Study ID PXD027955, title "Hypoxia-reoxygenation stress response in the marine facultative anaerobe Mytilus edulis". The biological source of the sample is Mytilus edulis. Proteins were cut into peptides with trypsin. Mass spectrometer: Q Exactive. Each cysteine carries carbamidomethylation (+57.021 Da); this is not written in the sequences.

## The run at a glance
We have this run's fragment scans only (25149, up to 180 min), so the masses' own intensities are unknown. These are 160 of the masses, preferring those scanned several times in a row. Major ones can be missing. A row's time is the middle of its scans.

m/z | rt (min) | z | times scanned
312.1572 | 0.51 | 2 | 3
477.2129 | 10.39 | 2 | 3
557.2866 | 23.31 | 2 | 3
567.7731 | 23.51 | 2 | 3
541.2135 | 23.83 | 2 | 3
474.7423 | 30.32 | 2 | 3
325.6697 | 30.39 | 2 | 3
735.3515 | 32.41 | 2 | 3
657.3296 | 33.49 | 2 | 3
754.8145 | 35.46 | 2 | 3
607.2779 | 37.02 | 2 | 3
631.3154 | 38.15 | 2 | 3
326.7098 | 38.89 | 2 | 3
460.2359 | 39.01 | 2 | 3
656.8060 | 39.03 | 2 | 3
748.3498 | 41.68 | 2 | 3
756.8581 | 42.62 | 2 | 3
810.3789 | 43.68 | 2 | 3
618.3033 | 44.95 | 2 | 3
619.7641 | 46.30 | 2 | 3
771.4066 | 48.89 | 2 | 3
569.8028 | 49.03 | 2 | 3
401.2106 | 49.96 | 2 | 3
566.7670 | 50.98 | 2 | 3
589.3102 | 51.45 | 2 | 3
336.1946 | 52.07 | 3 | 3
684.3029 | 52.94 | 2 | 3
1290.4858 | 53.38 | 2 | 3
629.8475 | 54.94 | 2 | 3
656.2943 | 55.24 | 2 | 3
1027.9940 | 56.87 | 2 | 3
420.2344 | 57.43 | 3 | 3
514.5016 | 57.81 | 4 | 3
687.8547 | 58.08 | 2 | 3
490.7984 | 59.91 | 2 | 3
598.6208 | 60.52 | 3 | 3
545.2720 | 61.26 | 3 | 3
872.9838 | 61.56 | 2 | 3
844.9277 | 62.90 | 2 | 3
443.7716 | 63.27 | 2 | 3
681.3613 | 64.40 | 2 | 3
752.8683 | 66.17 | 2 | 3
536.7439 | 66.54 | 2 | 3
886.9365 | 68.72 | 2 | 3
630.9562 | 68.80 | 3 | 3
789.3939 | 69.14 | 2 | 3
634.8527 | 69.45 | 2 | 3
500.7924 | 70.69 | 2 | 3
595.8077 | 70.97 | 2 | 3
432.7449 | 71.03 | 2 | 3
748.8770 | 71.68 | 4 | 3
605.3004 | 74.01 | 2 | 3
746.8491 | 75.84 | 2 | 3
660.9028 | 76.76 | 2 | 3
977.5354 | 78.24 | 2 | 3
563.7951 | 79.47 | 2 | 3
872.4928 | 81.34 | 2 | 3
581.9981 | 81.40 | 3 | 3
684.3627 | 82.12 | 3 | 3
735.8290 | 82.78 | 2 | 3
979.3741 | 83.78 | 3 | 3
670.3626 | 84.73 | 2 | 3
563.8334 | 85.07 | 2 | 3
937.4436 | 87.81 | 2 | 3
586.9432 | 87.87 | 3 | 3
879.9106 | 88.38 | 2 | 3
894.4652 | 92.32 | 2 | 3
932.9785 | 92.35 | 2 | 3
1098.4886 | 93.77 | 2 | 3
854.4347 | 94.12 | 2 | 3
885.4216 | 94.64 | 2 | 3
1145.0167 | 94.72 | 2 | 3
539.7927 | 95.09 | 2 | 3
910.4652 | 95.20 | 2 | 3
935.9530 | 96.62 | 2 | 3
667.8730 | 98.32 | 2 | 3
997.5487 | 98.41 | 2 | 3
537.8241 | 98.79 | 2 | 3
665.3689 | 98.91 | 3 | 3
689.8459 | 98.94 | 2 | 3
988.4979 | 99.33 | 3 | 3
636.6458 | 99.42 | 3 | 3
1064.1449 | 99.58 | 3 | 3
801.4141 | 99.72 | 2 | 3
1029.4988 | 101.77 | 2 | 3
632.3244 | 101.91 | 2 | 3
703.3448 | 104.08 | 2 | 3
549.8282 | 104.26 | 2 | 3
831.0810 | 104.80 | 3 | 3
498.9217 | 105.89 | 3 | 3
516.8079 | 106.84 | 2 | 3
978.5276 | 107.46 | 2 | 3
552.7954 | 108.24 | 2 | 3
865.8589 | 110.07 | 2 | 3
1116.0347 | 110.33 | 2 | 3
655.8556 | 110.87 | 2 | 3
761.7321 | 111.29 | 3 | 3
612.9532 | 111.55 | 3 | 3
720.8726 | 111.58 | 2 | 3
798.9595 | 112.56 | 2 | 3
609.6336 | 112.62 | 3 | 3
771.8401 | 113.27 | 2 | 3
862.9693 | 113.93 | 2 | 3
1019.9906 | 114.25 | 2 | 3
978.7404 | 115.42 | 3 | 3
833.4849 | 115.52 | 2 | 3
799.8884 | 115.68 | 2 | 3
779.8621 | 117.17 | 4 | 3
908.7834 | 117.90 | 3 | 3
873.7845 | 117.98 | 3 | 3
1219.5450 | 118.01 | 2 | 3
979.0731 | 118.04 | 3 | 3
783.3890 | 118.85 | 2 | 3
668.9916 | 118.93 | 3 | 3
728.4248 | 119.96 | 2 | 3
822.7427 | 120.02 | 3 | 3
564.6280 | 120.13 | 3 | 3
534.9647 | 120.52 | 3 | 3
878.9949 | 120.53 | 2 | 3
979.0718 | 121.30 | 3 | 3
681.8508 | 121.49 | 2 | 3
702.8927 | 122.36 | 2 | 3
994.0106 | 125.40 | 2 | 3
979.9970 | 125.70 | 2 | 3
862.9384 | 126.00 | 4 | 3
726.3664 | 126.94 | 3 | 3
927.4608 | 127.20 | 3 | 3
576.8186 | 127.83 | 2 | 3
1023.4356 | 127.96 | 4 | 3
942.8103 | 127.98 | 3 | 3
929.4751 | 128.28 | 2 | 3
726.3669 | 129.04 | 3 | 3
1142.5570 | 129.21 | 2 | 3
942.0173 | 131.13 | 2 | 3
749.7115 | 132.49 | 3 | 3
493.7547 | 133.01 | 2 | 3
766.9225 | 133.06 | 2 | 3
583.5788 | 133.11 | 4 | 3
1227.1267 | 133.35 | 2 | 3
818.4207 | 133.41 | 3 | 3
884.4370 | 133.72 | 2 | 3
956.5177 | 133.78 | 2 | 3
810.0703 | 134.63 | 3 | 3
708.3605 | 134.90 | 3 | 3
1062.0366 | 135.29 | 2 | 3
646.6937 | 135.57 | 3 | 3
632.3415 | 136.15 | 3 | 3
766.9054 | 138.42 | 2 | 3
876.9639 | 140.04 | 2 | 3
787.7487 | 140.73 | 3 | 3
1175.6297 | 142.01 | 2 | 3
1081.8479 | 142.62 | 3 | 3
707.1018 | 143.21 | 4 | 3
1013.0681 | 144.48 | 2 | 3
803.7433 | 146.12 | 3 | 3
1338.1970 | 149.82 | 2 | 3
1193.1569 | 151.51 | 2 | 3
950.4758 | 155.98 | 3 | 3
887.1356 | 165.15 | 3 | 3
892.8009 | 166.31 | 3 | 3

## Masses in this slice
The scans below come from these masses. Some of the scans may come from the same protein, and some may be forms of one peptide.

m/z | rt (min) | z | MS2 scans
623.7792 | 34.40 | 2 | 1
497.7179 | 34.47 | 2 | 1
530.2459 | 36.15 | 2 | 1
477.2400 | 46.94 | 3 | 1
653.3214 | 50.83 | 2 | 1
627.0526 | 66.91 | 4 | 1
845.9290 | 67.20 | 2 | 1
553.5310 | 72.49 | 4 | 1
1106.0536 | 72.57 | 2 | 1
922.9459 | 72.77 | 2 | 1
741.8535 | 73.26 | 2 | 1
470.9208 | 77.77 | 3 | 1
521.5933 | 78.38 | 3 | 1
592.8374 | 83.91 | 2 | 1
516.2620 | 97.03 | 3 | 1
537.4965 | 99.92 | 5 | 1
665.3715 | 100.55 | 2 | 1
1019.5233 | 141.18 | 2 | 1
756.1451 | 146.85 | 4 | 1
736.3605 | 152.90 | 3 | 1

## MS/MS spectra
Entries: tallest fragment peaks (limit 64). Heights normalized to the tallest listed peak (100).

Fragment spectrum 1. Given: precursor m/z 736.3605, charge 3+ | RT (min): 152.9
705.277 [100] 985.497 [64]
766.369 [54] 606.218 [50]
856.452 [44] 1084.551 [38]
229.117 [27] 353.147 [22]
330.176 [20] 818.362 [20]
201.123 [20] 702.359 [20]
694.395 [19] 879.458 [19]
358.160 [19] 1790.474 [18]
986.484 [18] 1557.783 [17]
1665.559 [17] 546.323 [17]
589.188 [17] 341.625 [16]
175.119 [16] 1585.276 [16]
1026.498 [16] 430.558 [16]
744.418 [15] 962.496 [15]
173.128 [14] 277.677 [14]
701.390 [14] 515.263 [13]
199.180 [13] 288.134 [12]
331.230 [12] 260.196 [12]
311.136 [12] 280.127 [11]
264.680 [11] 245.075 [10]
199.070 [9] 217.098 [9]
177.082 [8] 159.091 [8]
Sequence: M[Oxidation]ETNNVIFSAVEYFSQALK
Match confidence: high, 99%
Other candidates: none
Ions assigned: [(201.123, "int(VE-CO)"), (229.117, "int(VE)"), (260.196, "y2"), (311.136, "int(YF)"), (331.230, "y3"), (546.323, "y5"), (589.188, "b5-NH3"), (606.218, "b5"), (705.277, "b6"), (818.362, "b7"), (856.452, "y7"), (985.497, "y8"), (1084.551, "y9")]

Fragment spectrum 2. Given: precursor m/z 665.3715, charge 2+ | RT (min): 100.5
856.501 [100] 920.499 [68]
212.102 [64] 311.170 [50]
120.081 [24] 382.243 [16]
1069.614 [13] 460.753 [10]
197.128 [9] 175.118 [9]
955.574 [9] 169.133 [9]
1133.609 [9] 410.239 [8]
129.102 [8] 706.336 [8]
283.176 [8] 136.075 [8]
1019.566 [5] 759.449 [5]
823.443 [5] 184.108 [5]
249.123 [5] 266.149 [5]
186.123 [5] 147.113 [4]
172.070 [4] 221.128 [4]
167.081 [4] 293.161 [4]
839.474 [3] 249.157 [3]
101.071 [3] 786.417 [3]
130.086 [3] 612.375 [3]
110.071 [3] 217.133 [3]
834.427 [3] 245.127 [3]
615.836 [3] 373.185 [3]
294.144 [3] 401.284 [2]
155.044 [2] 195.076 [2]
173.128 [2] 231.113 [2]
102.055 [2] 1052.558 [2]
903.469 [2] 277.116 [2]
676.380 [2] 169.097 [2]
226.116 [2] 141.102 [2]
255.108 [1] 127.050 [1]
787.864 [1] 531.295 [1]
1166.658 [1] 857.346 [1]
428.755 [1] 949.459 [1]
Sequence: VPNVPFQM[Oxidation]LLR
Match confidence: high, 99%
Other candidates: none
Ions assigned: [(101.071, "immonium Q"), (120.081, "immonium F"), (169.133, "a2"), (175.118, "y1"), (184.108, "int(PN-CO)"), (197.128, "b2"), (212.102, "int(PN)"), (217.133, "int(PF-CO)"), (245.127, "int(PF)"), (283.176, "a3"), (293.161, "b3-H2O"), (294.144, "b3-NH3"), (311.170, "b3"), (373.185, "int(PFQ)"), (382.243, "a4"), (401.284, "y3"), (410.239, "b4"), (428.755, "y7-CH4SO++"), (460.753, "y7++"), (531.295, "y4-NH3"), (615.836, "y10++"), (676.380, "y5"), (759.449, "y6-CH4SO"), (823.443, "y6"), (856.501, "y7-CH4SO"), (903.469, "y7-NH3"), (920.499, "y7"), (955.574, "y8-CH4SO"), (1019.566, "y8"), (1069.614, "y9-CH4SO"), (1133.609, "y9"), (1166.658, "y10-CH4SO")]

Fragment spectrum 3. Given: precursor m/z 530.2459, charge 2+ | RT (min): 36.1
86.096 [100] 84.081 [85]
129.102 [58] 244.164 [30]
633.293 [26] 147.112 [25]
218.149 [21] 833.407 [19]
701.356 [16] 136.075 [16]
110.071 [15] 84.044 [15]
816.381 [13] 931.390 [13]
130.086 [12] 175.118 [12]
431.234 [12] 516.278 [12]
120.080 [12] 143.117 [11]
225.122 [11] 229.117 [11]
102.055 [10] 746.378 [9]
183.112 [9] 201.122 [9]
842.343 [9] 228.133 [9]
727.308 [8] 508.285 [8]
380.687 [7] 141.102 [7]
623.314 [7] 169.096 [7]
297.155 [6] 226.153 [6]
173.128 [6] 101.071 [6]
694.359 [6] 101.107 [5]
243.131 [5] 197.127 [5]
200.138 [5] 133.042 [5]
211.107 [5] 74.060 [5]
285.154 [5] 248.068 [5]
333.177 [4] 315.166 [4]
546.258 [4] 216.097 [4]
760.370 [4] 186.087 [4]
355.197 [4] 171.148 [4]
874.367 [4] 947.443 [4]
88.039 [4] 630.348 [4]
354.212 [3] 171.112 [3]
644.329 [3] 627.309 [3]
Sequence: KGFSCFDAK
Match confidence: fairly high, 90%
Other candidates: none
Ions assigned: [(84.081, "immonium K-NH3"), (88.039, "immonium D"), (101.107, "a1"), (120.080, "immonium F"), (129.102, "y1-H2O"), (130.086, "y1-NH3"), (133.042, "immonium C(cam)"), (147.112, "y1"), (169.096, "b2-NH3"), (200.138, "y2-H2O"), (201.122, "y2-NH3"), (218.149, "y2"), (315.166, "y3-H2O"), (333.177, "y3"), (727.308, "y6"), (842.343, "b7"), (874.367, "y7"), (931.390, "y8")]
Apparently also in the isolation window: LNSLSDAANR/2 at m/z 530.77, with y1 175.118, b2 228.133, y4 431.234, y5 546.258, y6 633.293, y7 746.378, y8 833.407, y9 947.443

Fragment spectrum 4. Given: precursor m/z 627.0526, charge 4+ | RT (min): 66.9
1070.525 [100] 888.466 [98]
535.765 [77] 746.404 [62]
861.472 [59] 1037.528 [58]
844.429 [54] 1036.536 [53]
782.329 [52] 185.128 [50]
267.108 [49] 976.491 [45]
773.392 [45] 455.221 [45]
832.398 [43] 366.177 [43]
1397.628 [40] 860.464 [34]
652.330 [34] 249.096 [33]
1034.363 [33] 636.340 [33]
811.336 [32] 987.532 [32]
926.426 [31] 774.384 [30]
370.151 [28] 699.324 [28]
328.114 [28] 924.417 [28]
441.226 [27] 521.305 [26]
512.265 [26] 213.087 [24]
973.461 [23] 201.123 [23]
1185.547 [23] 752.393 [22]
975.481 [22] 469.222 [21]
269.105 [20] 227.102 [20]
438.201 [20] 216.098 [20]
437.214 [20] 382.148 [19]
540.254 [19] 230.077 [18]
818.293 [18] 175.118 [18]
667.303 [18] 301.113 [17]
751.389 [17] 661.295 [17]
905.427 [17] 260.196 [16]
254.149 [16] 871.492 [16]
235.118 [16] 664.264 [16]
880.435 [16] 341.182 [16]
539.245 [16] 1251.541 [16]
Sequence: LAVTMHPDKNPDDPEAHDNFLK selected as M+1
Match confidence: high, 98%
Other candidates: none
Ions assigned: [(185.128, "b2"), (260.196, "y2"), (328.114, "int(PDD)"), (341.182, "int(PDK)"), (370.151, "int(TMH)"), (455.221, "int(PDKN)"), (469.222, "int(VTMH)"), (521.305, "y4"), (535.765, "y9++"), (664.264, "int(PEAHDN)"), (667.303, "int(PDKNPD)"), (699.324, "y12++"), (773.392, "y6"), (844.429, "y7"), (926.426, "y16++"), (976.491, "b9-NH3"), (1070.525, "y9"), (1185.547, "y10"), (1397.628, "y12")]

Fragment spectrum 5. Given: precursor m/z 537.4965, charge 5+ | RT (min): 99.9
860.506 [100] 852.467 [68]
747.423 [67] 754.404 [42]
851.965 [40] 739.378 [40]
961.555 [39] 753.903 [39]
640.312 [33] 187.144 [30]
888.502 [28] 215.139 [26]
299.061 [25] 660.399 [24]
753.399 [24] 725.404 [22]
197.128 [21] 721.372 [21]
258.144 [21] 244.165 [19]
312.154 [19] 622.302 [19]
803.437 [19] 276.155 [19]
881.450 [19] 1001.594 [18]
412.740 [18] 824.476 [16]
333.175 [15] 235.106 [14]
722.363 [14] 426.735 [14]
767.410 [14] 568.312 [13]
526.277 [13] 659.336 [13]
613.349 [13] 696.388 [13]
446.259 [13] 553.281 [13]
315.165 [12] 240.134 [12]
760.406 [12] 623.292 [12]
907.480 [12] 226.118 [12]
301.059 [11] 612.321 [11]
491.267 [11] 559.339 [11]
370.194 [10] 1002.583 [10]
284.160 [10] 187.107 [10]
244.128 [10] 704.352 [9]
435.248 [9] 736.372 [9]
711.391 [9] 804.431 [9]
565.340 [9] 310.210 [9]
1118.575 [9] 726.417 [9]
Sequence: VNGRPGASLQPVDFDKIKEELIEK selected as M+1
Match confidence: fairly high, 90%
Other candidates: none
Ions assigned: [(226.118, "int(PGA)"), (258.144, "y2-H2O"), (276.155, "y2"), (312.154, "int(PVD)"), (370.194, "b8++"), (426.735, "b9++"), (565.340, "y9++"), (568.312, "y14+++"), (613.349, "y5-H2O"), (696.388, "y11++"), (711.391, "a8"), (721.372, "b8-H2O"), (722.363, "b8-NH3"), (739.378, "b8"), (753.903, "y12++"), (754.404, "y12++ M+1"), (760.406, "y6"), (803.437, "y13++"), (824.476, "a9"), (851.965, "y14++"), (852.467, "b9"), (888.502, "y7"), (907.480, "y15-NH3++"), (1001.594, "y8")]

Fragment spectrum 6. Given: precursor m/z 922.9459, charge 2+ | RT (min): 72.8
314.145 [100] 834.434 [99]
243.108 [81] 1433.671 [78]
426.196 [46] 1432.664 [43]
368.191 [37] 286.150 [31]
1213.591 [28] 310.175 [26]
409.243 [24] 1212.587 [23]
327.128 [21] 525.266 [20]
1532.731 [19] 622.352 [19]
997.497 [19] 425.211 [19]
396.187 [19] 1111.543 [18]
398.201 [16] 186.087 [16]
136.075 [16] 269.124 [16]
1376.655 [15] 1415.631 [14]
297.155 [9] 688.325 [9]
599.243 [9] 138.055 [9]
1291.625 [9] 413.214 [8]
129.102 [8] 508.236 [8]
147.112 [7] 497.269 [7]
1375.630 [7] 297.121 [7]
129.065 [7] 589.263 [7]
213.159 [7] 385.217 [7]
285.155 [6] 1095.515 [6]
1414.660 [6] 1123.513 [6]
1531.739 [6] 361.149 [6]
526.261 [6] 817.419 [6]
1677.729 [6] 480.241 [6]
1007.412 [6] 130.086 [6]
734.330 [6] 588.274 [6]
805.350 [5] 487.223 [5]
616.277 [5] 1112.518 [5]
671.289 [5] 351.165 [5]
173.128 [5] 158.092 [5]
Sequence: GANAVGYTNYPDNVVYK
Match confidence: high, 99%
Other candidates: none
Ions assigned: [(129.065, "b2"), (129.102, "y1-H2O"), (130.086, "y1-NH3"), (136.075, "immonium Y"), (147.112, "y1"), (158.092, "int(AN-CO)"), (186.087, "int(AN)"), (243.108, "b3"), (285.155, "int(NAV)"), (286.150, "a4"), (297.121, "b4-NH3"), (310.175, "y2"), (314.145, "b4"), (327.128, "int(PDN)"), (385.217, "a5"), (396.187, "b5-NH3"), (409.243, "y3"), (413.214, "b5"), (426.196, "int(PDNV)"), (525.266, "int(PDNVV)"), (622.352, "y5"), (688.325, "y11++"), (834.434, "y7"), (997.497, "y8"), (1111.543, "y9"), (1212.587, "y10"), (1213.591, "y10 M+1"), (1414.660, "y12-H2O"), (1415.631, "y12-NH3"), (1432.664, "y12"), (1531.739, "y13")]

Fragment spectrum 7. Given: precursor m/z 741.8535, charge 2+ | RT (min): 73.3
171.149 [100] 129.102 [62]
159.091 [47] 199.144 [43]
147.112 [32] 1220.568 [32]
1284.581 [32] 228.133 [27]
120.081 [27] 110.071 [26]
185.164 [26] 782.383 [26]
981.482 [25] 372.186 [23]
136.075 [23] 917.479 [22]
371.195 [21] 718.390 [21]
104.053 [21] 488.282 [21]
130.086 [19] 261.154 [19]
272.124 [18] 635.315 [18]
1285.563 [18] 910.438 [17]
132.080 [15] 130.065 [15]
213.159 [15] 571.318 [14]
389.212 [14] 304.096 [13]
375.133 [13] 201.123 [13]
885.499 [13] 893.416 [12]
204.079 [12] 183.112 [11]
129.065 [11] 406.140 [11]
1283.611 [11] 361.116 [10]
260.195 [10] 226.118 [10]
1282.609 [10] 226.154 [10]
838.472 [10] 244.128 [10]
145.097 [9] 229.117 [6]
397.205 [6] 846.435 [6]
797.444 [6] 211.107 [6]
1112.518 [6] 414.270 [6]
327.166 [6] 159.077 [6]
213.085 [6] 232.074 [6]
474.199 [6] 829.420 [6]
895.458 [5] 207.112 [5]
Sequence: VVGDMAQFM[Oxidation]VQNK
Match confidence: high, 99%
Other candidates: none
Ions assigned: [(104.053, "immonium M"), (120.081, "immonium F"), (129.102, "y1-H2O"), (130.086, "y1-NH3"), (147.112, "y1"), (171.149, "a2"), (199.144, "b2"), (228.133, "int(VQ)"), (244.128, "y2-NH3"), (261.154, "y2"), (272.124, "int(VGD)"), (304.096, "int(GDM)"), (371.195, "b4"), (372.186, "y3-NH3"), (375.133, "int(GDMA)"), (389.212, "y3"), (488.282, "y4"), (571.318, "y5-CH4SO"), (635.315, "y5"), (718.390, "y6-CH4SO"), (782.383, "y6"), (893.416, "y7-NH3"), (910.438, "y7"), (917.479, "y8-CH4SO"), (981.482, "y8"), (1112.518, "y9"), (1220.568, "y11-CH4SO"), (1284.581, "y11")]

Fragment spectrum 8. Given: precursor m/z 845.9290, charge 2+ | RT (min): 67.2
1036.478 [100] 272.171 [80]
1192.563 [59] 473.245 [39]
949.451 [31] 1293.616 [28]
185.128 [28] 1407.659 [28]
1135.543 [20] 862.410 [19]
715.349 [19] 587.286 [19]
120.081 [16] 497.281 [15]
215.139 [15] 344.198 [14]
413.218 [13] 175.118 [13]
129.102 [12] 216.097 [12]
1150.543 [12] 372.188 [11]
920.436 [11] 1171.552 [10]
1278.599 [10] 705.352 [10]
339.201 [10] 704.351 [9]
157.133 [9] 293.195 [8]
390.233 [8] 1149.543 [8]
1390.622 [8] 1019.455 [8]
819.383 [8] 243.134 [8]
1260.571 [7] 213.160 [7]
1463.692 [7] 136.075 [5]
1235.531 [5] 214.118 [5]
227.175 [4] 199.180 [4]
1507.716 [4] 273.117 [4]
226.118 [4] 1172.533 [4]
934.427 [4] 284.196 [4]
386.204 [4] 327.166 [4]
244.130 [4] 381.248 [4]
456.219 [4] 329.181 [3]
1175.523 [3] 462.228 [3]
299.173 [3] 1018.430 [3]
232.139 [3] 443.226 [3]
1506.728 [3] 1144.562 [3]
Sequence: IAVNTGVSSFQNPGGSR
Match confidence: high, 99%
Other candidates: none
Ions assigned: [(120.081, "immonium F"), (157.133, "a2"), (175.118, "y1"), (185.128, "b2"), (214.118, "int(VN)"), (216.097, "int(NT)"), (226.118, "int(GVS-H2O)"), (244.130, "int(GVS)"), (273.117, "int(NTG)"), (284.196, "b3"), (372.188, "int(VNTG)"), (386.204, "int(AVNT)"), (456.219, "y5-NH3"), (473.245, "y5"), (587.286, "y6"), (715.349, "y7"), (862.410, "y8"), (949.451, "y9"), (1019.455, "y10-NH3"), (1036.478, "y10"), (1135.543, "y11"), (1192.563, "y12"), (1293.616, "y13"), (1390.622, "y14-NH3"), (1407.659, "y14"), (1506.728, "y15")]

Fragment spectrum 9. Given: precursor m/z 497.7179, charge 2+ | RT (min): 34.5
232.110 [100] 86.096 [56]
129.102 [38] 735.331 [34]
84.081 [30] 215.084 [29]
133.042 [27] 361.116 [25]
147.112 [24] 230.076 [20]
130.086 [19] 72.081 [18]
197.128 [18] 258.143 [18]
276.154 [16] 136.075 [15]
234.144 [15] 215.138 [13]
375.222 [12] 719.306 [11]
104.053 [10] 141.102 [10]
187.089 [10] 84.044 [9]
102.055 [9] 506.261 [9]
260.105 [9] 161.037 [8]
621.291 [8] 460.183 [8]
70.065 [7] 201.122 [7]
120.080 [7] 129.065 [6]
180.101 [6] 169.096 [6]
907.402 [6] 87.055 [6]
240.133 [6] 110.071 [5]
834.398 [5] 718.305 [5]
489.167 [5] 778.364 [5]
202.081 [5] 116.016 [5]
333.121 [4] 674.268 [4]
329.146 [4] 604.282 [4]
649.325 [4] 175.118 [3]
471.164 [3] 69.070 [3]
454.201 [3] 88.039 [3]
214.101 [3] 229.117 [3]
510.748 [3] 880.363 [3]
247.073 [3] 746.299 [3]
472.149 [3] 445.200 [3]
Sequence: CVNDMVEK
Match confidence: high, 99%
Other candidates: none
Ions assigned: [(72.081, "immonium V"), (84.044, "immonium E-H2O"), (84.081, "immonium K-NH3"), (87.055, "immonium N"), (88.039, "immonium D"), (102.055, "immonium E"), (104.053, "immonium M"), (129.102, "y1-H2O"), (130.086, "y1-NH3"), (133.042, "a1"), (147.112, "y1"), (201.122, "int(VE-CO)"), (202.081, "int(ND-CO)"), (229.117, "int(VE)"), (230.076, "int(ND)"), (232.110, "a2"), (247.073, "int(DM)"), (258.143, "y2-H2O"), (260.105, "b2"), (276.154, "y2"), (329.146, "int(VND)"), (361.116, "int(NDM)"), (375.222, "y3"), (460.183, "int(VNDM)"), (471.164, "b4-H2O"), (472.149, "b4-NH3"), (506.261, "y4"), (621.291, "y5"), (718.305, "y6-NH3"), (735.331, "y6"), (834.398, "y7")]

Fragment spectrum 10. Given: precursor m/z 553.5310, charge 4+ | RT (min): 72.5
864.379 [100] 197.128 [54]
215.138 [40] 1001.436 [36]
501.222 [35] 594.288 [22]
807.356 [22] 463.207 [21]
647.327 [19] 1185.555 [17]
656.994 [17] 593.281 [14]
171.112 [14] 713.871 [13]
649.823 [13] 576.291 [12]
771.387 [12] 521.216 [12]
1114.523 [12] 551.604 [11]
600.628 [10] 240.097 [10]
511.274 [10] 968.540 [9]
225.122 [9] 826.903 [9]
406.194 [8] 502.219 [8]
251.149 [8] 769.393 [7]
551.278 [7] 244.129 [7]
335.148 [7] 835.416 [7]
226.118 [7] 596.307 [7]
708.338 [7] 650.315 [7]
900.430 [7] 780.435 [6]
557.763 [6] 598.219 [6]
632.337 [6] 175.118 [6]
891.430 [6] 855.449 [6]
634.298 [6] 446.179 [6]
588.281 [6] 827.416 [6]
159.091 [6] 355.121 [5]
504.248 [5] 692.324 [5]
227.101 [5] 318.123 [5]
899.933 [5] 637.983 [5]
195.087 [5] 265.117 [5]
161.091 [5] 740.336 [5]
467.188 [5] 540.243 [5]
Sequence: EIGLEQDKIALHGCAIQCR
Match confidence: high, 99%
Other candidates: none
Ions assigned: [(171.112, "int(IG)"), (175.118, "y1"), (195.087, "int(HG)"), (215.138, "a2"), (225.122, "b2-H2O"), (244.129, "int(DK)"), (251.149, "int(LH)"), (318.123, "y2-NH3"), (335.148, "y2"), (446.179, "y3-NH3"), (463.207, "y3"), (501.222, "y8++"), (557.763, "y9++"), (576.291, "y4"), (593.281, "y10++"), (637.983, "y16+++"), (647.327, "y5"), (649.823, "y11++"), (656.994, "y17+++"), (713.871, "y12++"), (771.387, "y13++"), (807.356, "y6"), (826.903, "y14-NH3++"), (835.416, "y14++"), (864.379, "y7"), (891.430, "y15-NH3++"), (899.933, "y15++"), (900.430, "y15++ M+1"), (1001.436, "y8"), (1114.523, "y9"), (1185.555, "y10")]

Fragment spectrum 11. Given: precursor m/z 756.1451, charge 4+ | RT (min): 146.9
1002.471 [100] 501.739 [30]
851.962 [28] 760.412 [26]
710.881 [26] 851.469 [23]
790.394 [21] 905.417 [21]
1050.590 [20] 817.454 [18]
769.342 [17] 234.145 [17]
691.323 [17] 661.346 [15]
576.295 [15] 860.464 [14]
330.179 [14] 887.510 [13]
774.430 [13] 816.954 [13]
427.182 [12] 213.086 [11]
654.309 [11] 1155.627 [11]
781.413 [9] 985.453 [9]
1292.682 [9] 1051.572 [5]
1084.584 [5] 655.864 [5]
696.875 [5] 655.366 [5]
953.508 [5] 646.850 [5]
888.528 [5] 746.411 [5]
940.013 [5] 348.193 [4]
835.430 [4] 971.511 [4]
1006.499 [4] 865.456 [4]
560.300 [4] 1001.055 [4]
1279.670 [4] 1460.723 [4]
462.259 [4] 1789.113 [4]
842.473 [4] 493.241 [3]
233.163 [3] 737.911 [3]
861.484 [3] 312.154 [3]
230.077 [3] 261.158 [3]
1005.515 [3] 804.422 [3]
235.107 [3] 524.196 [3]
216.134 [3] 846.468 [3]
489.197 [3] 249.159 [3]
Sequence: KISSLNAQEIAHQVLSWLPDVDNLDSK selected as M+1
Match confidence: high, 99%
Other candidates: none
Ions assigned: [(213.086, "int(PD)"), (216.134, "y2-H2O"), (230.077, "int(DN)"), (234.145, "y2"), (312.154, "int(PDV)"), (427.182, "int(PDVD)"), (462.259, "y4"), (501.739, "y9++"), (576.295, "y5"), (646.850, "b12++"), (654.309, "int(PDVDNL)"), (691.323, "y6"), (710.881, "b13++"), (760.412, "b14++"), (790.394, "y7"), (816.954, "b15++"), (817.454, "b15++ M+1"), (842.473, "b8"), (851.469, "b16-H2O++"), (851.962, "b16-NH3++"), (860.464, "b16++"), (905.417, "y8"), (953.508, "b17++"), (971.511, "b9"), (985.453, "y9-NH3"), (1001.055, "b18-H2O++"), (1002.471, "y9"), (1084.584, "b10"), (1155.627, "b11"), (1292.682, "b12")]

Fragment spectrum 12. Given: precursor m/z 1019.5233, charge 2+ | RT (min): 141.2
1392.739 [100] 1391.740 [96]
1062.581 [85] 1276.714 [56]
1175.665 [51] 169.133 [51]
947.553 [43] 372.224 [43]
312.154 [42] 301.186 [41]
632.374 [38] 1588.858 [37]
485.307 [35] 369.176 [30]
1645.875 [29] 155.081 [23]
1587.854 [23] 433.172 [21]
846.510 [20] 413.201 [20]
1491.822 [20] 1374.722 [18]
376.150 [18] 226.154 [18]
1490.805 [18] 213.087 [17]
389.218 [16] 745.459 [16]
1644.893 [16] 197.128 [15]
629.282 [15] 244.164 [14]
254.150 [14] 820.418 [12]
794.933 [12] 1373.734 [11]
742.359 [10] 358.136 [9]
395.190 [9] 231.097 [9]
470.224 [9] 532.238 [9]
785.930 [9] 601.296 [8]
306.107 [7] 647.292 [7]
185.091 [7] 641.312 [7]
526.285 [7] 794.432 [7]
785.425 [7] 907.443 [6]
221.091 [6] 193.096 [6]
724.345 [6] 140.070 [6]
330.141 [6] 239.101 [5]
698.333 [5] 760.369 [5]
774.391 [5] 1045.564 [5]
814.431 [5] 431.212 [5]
Sequence: ETYGPVDTLDTTLFLAGPK
Match confidence: high, 99%
Other candidates: none
Ions assigned: [(155.081, "int(GP)"), (169.133, "int(PV-CO)"), (193.096, "int(YG-CO)"), (197.128, "int(PV)"), (213.087, "b2-H2O"), (221.091, "int(YG)"), (226.154, "y2-H2O"), (231.097, "b2"), (244.164, "y2"), (254.150, "int(GPV)"), (301.186, "y3"), (312.154, "int(PVD)"), (369.176, "int(GPVD)"), (372.224, "y4"), (376.150, "b3-H2O"), (389.218, "int(FLAG)"), (413.201, "int(PVDT)"), (431.212, "int(TLDT)"), (433.172, "b4-H2O"), (485.307, "y5"), (526.285, "int(PVDTL)"), (632.374, "y6"), (641.312, "int(PVDTLD)"), (745.459, "y7"), (785.425, "y15-H2O++"), (785.930, "y15-H2O++ M+1"), (794.432, "y15++"), (794.933, "y15++ M+1"), (814.431, "y16-NH3++"), (846.510, "y8"), (947.553, "y9"), (1062.581, "y10"), (1175.665, "y11"), (1276.714, "y12"), (1373.734, "y13-H2O"), (1374.722, "y13-NH3"), (1391.740, "y13"), (1392.739, "y13 M+1"), (1490.805, "y14"), (1587.854, "y15"), (1588.858, "y15 M+1"), (1644.893, "y16")]

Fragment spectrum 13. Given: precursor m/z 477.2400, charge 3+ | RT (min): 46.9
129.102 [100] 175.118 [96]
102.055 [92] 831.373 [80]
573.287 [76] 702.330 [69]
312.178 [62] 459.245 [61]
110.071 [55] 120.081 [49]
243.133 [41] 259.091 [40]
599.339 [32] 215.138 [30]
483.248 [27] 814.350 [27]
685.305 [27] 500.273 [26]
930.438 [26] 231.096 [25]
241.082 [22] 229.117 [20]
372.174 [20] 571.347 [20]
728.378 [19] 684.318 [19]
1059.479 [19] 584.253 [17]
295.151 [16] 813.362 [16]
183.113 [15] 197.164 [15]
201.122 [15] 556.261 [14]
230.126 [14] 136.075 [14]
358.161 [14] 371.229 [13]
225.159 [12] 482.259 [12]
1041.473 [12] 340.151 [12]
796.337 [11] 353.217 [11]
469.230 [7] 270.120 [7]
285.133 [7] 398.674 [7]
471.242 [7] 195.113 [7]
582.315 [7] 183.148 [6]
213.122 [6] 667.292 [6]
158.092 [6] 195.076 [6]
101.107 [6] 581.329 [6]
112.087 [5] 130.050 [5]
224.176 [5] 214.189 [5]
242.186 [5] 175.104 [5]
Sequence: KLEEVEENFHR
Match confidence: high, 99%
Other candidates: none
Ions assigned: [(101.107, "a1"), (102.055, "immonium E"), (110.071, "immonium H"), (112.087, "immonium R-NH3"), (120.081, "immonium F"), (158.092, "y1-NH3"), (175.118, "y1"), (201.122, "int(EV-CO)"), (214.189, "a2"), (215.138, "int(LE-CO)"), (224.176, "b2-H2O"), (225.159, "b2-NH3"), (229.117, "int(EV)"), (230.126, "y3++"), (231.096, "int(EE-CO)"), (241.082, "int(EE-H2O)"), (242.186, "b2"), (243.133, "int(LE)"), (259.091, "int(EE)"), (285.133, "int(FH)"), (295.151, "y2-NH3"), (312.178, "y2"), (340.151, "int(EEV-H2O)"), (353.217, "b3-H2O"), (358.161, "int(EEV)"), (371.229, "b3"), (372.174, "int(LEE)"), (459.245, "y3"), (471.242, "parent-H2O+++"), (482.259, "b4-H2O"), (483.248, "b4-NH3"), (500.273, "b4"), (556.261, "y4-NH3"), (571.347, "a5"), (573.287, "y4"), (581.329, "b5-H2O"), (582.315, "b5-NH3"), (599.339, "b5"), (684.318, "y5-H2O"), (685.305, "y5-NH3"), (702.330, "y5"), (728.378, "b6"), (813.362, "y6-H2O"), (814.350, "y6-NH3"), (831.373, "y6"), (930.438, "y7"), (1041.473, "y8-H2O"), (1059.479, "y8")]

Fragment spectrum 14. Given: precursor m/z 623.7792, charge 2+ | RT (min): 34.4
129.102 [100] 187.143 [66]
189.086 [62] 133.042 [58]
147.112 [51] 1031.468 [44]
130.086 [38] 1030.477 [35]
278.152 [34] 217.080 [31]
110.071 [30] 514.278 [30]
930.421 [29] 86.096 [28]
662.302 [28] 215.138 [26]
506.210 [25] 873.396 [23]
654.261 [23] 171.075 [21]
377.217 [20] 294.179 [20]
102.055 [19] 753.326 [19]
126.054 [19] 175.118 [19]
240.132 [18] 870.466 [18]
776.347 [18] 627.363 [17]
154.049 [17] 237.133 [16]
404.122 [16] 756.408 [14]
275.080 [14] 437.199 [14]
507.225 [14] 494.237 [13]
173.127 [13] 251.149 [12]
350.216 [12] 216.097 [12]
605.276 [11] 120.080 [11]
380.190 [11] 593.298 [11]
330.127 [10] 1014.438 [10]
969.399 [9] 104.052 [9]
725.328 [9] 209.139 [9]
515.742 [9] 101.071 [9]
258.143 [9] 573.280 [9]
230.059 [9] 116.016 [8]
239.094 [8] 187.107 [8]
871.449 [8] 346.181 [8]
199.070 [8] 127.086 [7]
Sequence: SECNELHVMK
Match confidence: high, 99%
Other candidates: none
Ions assigned: [(86.096, "immonium L/I"), (102.055, "immonium E"), (104.052, "immonium M"), (110.071, "immonium H"), (129.102, "y1-H2O"), (130.086, "y1-NH3"), (133.042, "immonium C(cam)"), (147.112, "y1"), (189.086, "a2"), (199.070, "b2-H2O"), (217.080, "b2"), (278.152, "y2"), (350.216, "int(LHV)"), (377.217, "y3"), (380.190, "int(ELH)"), (404.122, "int(ECN)"), (494.237, "int(NELH)"), (507.225, "y8-NH3++"), (514.278, "y4"), (515.742, "y8++"), (627.363, "y5"), (756.408, "y6"), (969.399, "b8"), (1030.477, "y8")]

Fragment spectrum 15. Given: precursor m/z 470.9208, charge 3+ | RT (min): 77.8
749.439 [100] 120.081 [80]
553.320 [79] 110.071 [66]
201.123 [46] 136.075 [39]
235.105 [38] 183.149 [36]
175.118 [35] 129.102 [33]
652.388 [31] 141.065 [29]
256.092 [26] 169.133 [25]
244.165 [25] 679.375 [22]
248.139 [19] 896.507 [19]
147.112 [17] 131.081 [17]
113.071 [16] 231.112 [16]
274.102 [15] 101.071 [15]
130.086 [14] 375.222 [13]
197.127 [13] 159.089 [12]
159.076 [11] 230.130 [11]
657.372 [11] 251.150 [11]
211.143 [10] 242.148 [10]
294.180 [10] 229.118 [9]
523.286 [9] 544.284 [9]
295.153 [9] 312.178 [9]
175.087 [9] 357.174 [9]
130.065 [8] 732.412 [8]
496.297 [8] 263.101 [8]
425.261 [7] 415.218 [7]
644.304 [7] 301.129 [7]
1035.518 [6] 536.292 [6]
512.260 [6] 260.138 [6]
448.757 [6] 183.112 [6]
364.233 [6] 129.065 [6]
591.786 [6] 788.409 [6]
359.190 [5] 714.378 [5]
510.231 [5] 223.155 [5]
Sequence: GTDIQFPVGAIHR
Match confidence: high, 99%
Other candidates: none
Ions assigned: [(101.071, "immonium Q"), (110.071, "immonium H"), (120.081, "immonium F"), (129.065, "int(GA)"), (131.081, "a2"), (141.065, "b2-H2O"), (159.076, "b2"), (169.133, "int(PV-CO)"), (175.118, "y1"), (197.127, "int(PV)"), (201.123, "int(DI-CO)"), (223.155, "int(IH-CO)"), (229.118, "int(DI)"), (242.148, "int(IQ)"), (251.150, "int(IH)"), (256.092, "b3-H2O"), (274.102, "b3"), (295.153, "y2-NH3"), (312.178, "y2"), (357.174, "int(DIQ)"), (375.222, "y7++"), (425.261, "y3"), (448.757, "y8++"), (496.297, "y4"), (536.292, "y5-NH3"), (553.320, "y5"), (644.304, "b6-H2O"), (652.388, "y6"), (732.412, "y7-NH3"), (749.439, "y7"), (896.507, "y8")]

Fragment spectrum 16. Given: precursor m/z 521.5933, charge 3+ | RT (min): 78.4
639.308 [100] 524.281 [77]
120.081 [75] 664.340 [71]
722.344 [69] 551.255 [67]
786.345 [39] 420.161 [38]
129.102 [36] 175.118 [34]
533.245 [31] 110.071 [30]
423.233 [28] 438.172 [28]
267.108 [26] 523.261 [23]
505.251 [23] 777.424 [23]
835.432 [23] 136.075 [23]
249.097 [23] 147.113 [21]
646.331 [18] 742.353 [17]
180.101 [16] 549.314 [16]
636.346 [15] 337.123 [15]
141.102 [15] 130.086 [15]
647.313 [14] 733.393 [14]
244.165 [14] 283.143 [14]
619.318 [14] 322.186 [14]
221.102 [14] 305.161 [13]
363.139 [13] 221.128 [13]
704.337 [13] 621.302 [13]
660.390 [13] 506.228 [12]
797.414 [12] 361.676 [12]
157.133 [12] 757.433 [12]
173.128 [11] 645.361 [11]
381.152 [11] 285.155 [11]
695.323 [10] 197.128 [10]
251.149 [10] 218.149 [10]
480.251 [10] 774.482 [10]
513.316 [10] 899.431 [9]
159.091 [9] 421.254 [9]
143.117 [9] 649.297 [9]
Sequence: EHNGLLLM[Oxidation]DTTFR
Match confidence: high, 99%
Other candidates: none
Ions assigned: [(110.071, "immonium H"), (120.081, "immonium F"), (175.118, "y1"), (249.097, "b2-H2O"), (267.108, "b2"), (285.155, "int(NGL)"), (305.161, "y2-NH3"), (322.186, "y2"), (363.139, "b3-H2O"), (381.152, "b3"), (420.161, "b4-H2O"), (423.233, "y3"), (438.172, "b4"), (523.261, "a5"), (524.281, "y4"), (533.245, "b5-H2O"), (551.255, "b5"), (636.346, "a6"), (639.308, "y5"), (646.331, "b6-H2O"), (647.313, "b6-NH3"), (664.340, "b6"), (722.344, "y6-CH4SO"), (777.424, "b7"), (786.345, "y6"), (835.432, "y7-CH4SO"), (899.431, "y7")]

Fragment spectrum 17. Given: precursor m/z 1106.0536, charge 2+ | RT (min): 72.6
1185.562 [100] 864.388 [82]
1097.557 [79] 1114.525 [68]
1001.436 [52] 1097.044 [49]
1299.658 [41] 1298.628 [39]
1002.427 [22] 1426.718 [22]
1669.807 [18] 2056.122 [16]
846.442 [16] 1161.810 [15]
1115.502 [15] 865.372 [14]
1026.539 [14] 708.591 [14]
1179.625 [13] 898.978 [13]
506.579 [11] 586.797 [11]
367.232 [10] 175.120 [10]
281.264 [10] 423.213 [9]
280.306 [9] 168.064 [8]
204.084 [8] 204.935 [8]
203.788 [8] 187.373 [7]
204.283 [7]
Same neutral mass as scan 10, in a different charge state and at about the same time. Shared peaks include scan 10's y1, y7, y8, y9 and y10.
Sequence: EIGLEQDKIALHGCAIQCR
Match confidence: fairly high, 90%
Other candidates: none
Ions assigned: [(175.120, "y1"), (864.388, "y7"), (1001.436, "y8"), (1026.539, "b9"), (1097.044, "parent-H2O++"), (1097.557, "parent-NH3++"), (1114.525, "y9"), (1185.562, "y10"), (1298.628, "y11"), (1426.718, "y12"), (1669.807, "y14")]

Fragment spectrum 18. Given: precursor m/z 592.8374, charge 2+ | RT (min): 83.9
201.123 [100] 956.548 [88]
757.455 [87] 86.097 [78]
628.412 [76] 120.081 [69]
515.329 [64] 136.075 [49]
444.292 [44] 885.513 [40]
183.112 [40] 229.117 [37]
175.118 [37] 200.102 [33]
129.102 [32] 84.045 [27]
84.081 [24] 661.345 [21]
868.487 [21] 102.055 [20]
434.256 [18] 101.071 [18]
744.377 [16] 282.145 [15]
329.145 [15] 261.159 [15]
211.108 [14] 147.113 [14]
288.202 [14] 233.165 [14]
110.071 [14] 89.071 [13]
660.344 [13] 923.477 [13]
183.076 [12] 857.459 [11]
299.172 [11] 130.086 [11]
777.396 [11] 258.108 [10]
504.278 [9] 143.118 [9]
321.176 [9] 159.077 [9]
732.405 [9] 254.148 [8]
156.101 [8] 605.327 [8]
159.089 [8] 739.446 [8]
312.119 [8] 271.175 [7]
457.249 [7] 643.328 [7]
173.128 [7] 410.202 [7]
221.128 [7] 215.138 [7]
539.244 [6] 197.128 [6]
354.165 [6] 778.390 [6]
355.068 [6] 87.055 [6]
Sequence: EVAQELAGVIR
Match confidence: high, 99%
Other candidates: none
Ions assigned: [(84.045, "immonium E-H2O"), (86.097, "immonium L/I"), (101.071, "immonium Q"), (102.055, "a1"), (175.118, "y1"), (200.102, "int(AQ)"), (201.123, "a2"), (211.108, "b2-H2O"), (229.117, "b2"), (258.108, "int(QE)"), (271.175, "y2-NH3"), (282.145, "b3-H2O"), (288.202, "y2"), (299.172, "int(VAQ)"), (329.145, "int(AQE)"), (410.202, "b4-H2O"), (434.256, "y8-H2O++"), (444.292, "y4"), (515.329, "y5"), (539.244, "b5-H2O"), (628.412, "y6"), (739.446, "y7-H2O"), (757.455, "y7"), (868.487, "y8-NH3"), (885.513, "y8"), (956.548, "y9")]

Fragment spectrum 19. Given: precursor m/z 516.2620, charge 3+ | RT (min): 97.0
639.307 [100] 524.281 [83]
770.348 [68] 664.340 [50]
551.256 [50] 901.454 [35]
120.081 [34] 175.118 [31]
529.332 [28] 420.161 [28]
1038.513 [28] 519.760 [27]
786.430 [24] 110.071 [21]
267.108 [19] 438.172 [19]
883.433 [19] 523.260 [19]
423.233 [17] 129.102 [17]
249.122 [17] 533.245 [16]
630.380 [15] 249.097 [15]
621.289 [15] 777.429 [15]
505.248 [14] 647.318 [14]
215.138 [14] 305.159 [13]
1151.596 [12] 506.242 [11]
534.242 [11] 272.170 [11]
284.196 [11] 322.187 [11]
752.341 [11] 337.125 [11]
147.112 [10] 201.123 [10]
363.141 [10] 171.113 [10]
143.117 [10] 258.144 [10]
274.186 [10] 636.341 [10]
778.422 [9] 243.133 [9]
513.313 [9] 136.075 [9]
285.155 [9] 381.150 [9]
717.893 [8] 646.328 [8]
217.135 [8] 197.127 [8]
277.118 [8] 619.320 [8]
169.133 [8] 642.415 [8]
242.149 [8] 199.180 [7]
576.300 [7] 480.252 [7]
Compared with scan 16, this peptide measures about 15.99 Da lighter. The peaks in common include scan 16's b5, b6, b7, y1, y2, y3, y4 and y5. Moved by the same mass: scan 16's y6 to 770.348, y7 to 883.433.
Sequence: EHNGLLLMDTTFR
Match confidence: high, 99%
Other candidates: none
Ions assigned: [(110.071, "immonium H"), (120.081, "immonium F"), (143.117, "int(GL-CO)"), (171.113, "int(GL)"), (175.118, "y1"), (249.097, "b2-H2O"), (249.122, "int(TF)"), (267.108, "b2"), (284.196, "int(GLL)"), (285.155, "int(NGL)"), (305.159, "y2-NH3"), (322.187, "y2"), (363.141, "b3-H2O"), (381.150, "b3"), (420.161, "b4-H2O"), (423.233, "y3"), (438.172, "b4"), (523.260, "a5"), (524.281, "y4"), (533.245, "b5-H2O"), (551.256, "b5"), (636.341, "a6"), (639.307, "y5"), (646.328, "b6-H2O"), (647.318, "b6-NH3"), (664.340, "b6"), (752.341, "y6-H2O"), (770.348, "y6"), (777.429, "b7"), (883.433, "y7")]

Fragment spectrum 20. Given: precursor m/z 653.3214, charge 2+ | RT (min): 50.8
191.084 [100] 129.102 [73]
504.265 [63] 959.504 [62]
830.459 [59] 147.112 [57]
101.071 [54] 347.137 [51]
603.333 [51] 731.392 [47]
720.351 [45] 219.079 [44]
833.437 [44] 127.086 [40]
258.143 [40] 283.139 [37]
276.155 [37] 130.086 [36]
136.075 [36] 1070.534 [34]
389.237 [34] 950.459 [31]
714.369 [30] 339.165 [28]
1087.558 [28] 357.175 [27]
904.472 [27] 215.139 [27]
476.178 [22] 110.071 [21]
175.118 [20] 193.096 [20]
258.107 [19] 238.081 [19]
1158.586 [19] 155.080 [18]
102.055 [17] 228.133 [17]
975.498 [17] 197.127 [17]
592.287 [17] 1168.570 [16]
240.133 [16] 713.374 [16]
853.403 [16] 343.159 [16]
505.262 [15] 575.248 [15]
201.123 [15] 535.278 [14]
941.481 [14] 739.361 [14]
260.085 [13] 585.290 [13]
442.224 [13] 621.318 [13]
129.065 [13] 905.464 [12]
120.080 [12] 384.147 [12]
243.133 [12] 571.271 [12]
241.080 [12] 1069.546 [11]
Sequence: M[Oxidation]AQEVQVDIEK
Match confidence: high, 99%
Other candidates: none
Ions assigned: [(101.071, "immonium Q"), (102.055, "immonium E"), (129.102, "y1-H2O"), (130.086, "y1-NH3"), (147.112, "y1"), (155.080, "b2-CH4SO"), (191.084, "a2"), (215.139, "int(IE-CO)"), (219.079, "b2"), (228.133, "int(VQ)"), (243.133, "int(IE)"), (258.107, "int(QE)"), (258.143, "y2-H2O"), (276.155, "y2"), (283.139, "b3-CH4SO"), (339.165, "int(QEV-H2O)"), (343.159, "int(QVD)"), (347.137, "b3"), (357.175, "int(QEV)"), (389.237, "y3"), (476.178, "b4"), (504.265, "y4"), (535.278, "y9-H2O++"), (575.248, "b5"), (603.333, "y5"), (621.318, "parent-CH4SO++"), (713.374, "y6-H2O"), (714.369, "y6-NH3"), (731.392, "y6"), (830.459, "y7"), (853.403, "b8-CH4SO"), (959.504, "y8"), (1069.546, "y9-H2O"), (1070.534, "y9-NH3"), (1087.558, "y9"), (1158.586, "y10")]

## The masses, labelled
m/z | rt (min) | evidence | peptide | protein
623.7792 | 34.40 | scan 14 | SECNELHVMK | DNAJC10 (A0A8S3TVC8)
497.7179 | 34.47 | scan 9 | CVNDMVEK | CYP3A (A0A8S3QVL4)
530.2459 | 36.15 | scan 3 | KGFSCFDAK | ADAM17 (A0A8S3VAE9)
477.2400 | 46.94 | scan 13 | KLEEVEENFHR | pyruvate carboxylase (A0A8S3RTJ0)
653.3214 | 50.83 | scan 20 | M[Oxidation]AQEVQVDIEK | pyruvate carboxylase (A0A8S3RTJ0)
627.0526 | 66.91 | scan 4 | LAVTMHPDKNPDDPEAHDNFLK selected as M+1 | DNAJC10 (A0A8S3TVC8)
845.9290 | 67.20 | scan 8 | IAVNTGVSSFQNPGGSR | ADAM17 (A0A8S3VAE9)
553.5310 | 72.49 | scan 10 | EIGLEQDKIALHGCAIQCR | pyruvate carboxylase (A0A8S3RTJ0)
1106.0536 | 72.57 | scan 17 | EIGLEQDKIALHGCAIQCR | pyruvate carboxylase (A0A8S3RTJ0)
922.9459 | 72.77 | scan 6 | GANAVGYTNYPDNVVYK | pyruvate carboxylase (A0A8S3RTJ0)
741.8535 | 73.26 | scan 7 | VVGDMAQFM[Oxidation]VQNK | pyruvate carboxylase (A0A8S3RTJ0)
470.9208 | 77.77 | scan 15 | GTDIQFPVGAIHR | CYP3A (A0A8S3QVL4)
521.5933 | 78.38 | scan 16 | EHNGLLLM[Oxidation]DTTFR | pyruvate carboxylase (A0A8S3RTJ0)
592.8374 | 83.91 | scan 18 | EVAQELAGVIR | a variant or close relative of DNAJC10 (A0A8S3TVC8)
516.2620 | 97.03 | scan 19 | EHNGLLLMDTTFR | pyruvate carboxylase (A0A8S3RTJ0)
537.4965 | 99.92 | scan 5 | VNGRPGASLQPVDFDKIKEELIEK selected as M+1 | pyruvate carboxylase (A0A8S3RTJ0)
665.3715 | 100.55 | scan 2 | VPNVPFQM[Oxidation]LLR | pyruvate carboxylase (A0A8S3RTJ0)
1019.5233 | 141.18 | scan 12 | ETYGPVDTLDTTLFLAGPK | pyruvate carboxylase (A0A8S3RTJ0)
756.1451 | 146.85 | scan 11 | KISSLNAQEIAHQVLSWLPDVDNLDSK selected as M+1 | DNAJC10 (A0A8S3TVC8)
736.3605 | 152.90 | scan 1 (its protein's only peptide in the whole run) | M[Oxidation]ETNNVIFSAVEYFSQALK | DOCK3 (A0A8S3SFP6) (rests on one peptide)

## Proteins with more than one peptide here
- Scans 2, 5, 6, 7, 10, 12, 13, 16, 17, 19 and 20: 9 peptides of pyruvate carboxylase (MEDL_25754, A0A8S3RTJ0). These scans cover residues 224-234, 374-392, 604-616, 679-706, 968-980, 1029-1052 and 1080-1109 of its 1237 residues.
- Scans 3 and 8: 2 peptides of ADAM17 (MEDL_63361, A0A8S3VAE9). These scans cover residues 298-314 and 383-391 of its 676 residues.
- Scans 4, 11, 14 and 18: 4 peptides of DNAJC10 (MEDL_47764, A0A8S3TVC8) or of its close relatives.
- Scans 9 and 15: 2 peptides of CYP3A (MEDL_13634, A0A8S3QVL4). These scans cover residues 155-162 and 406-418 of its 577 residues.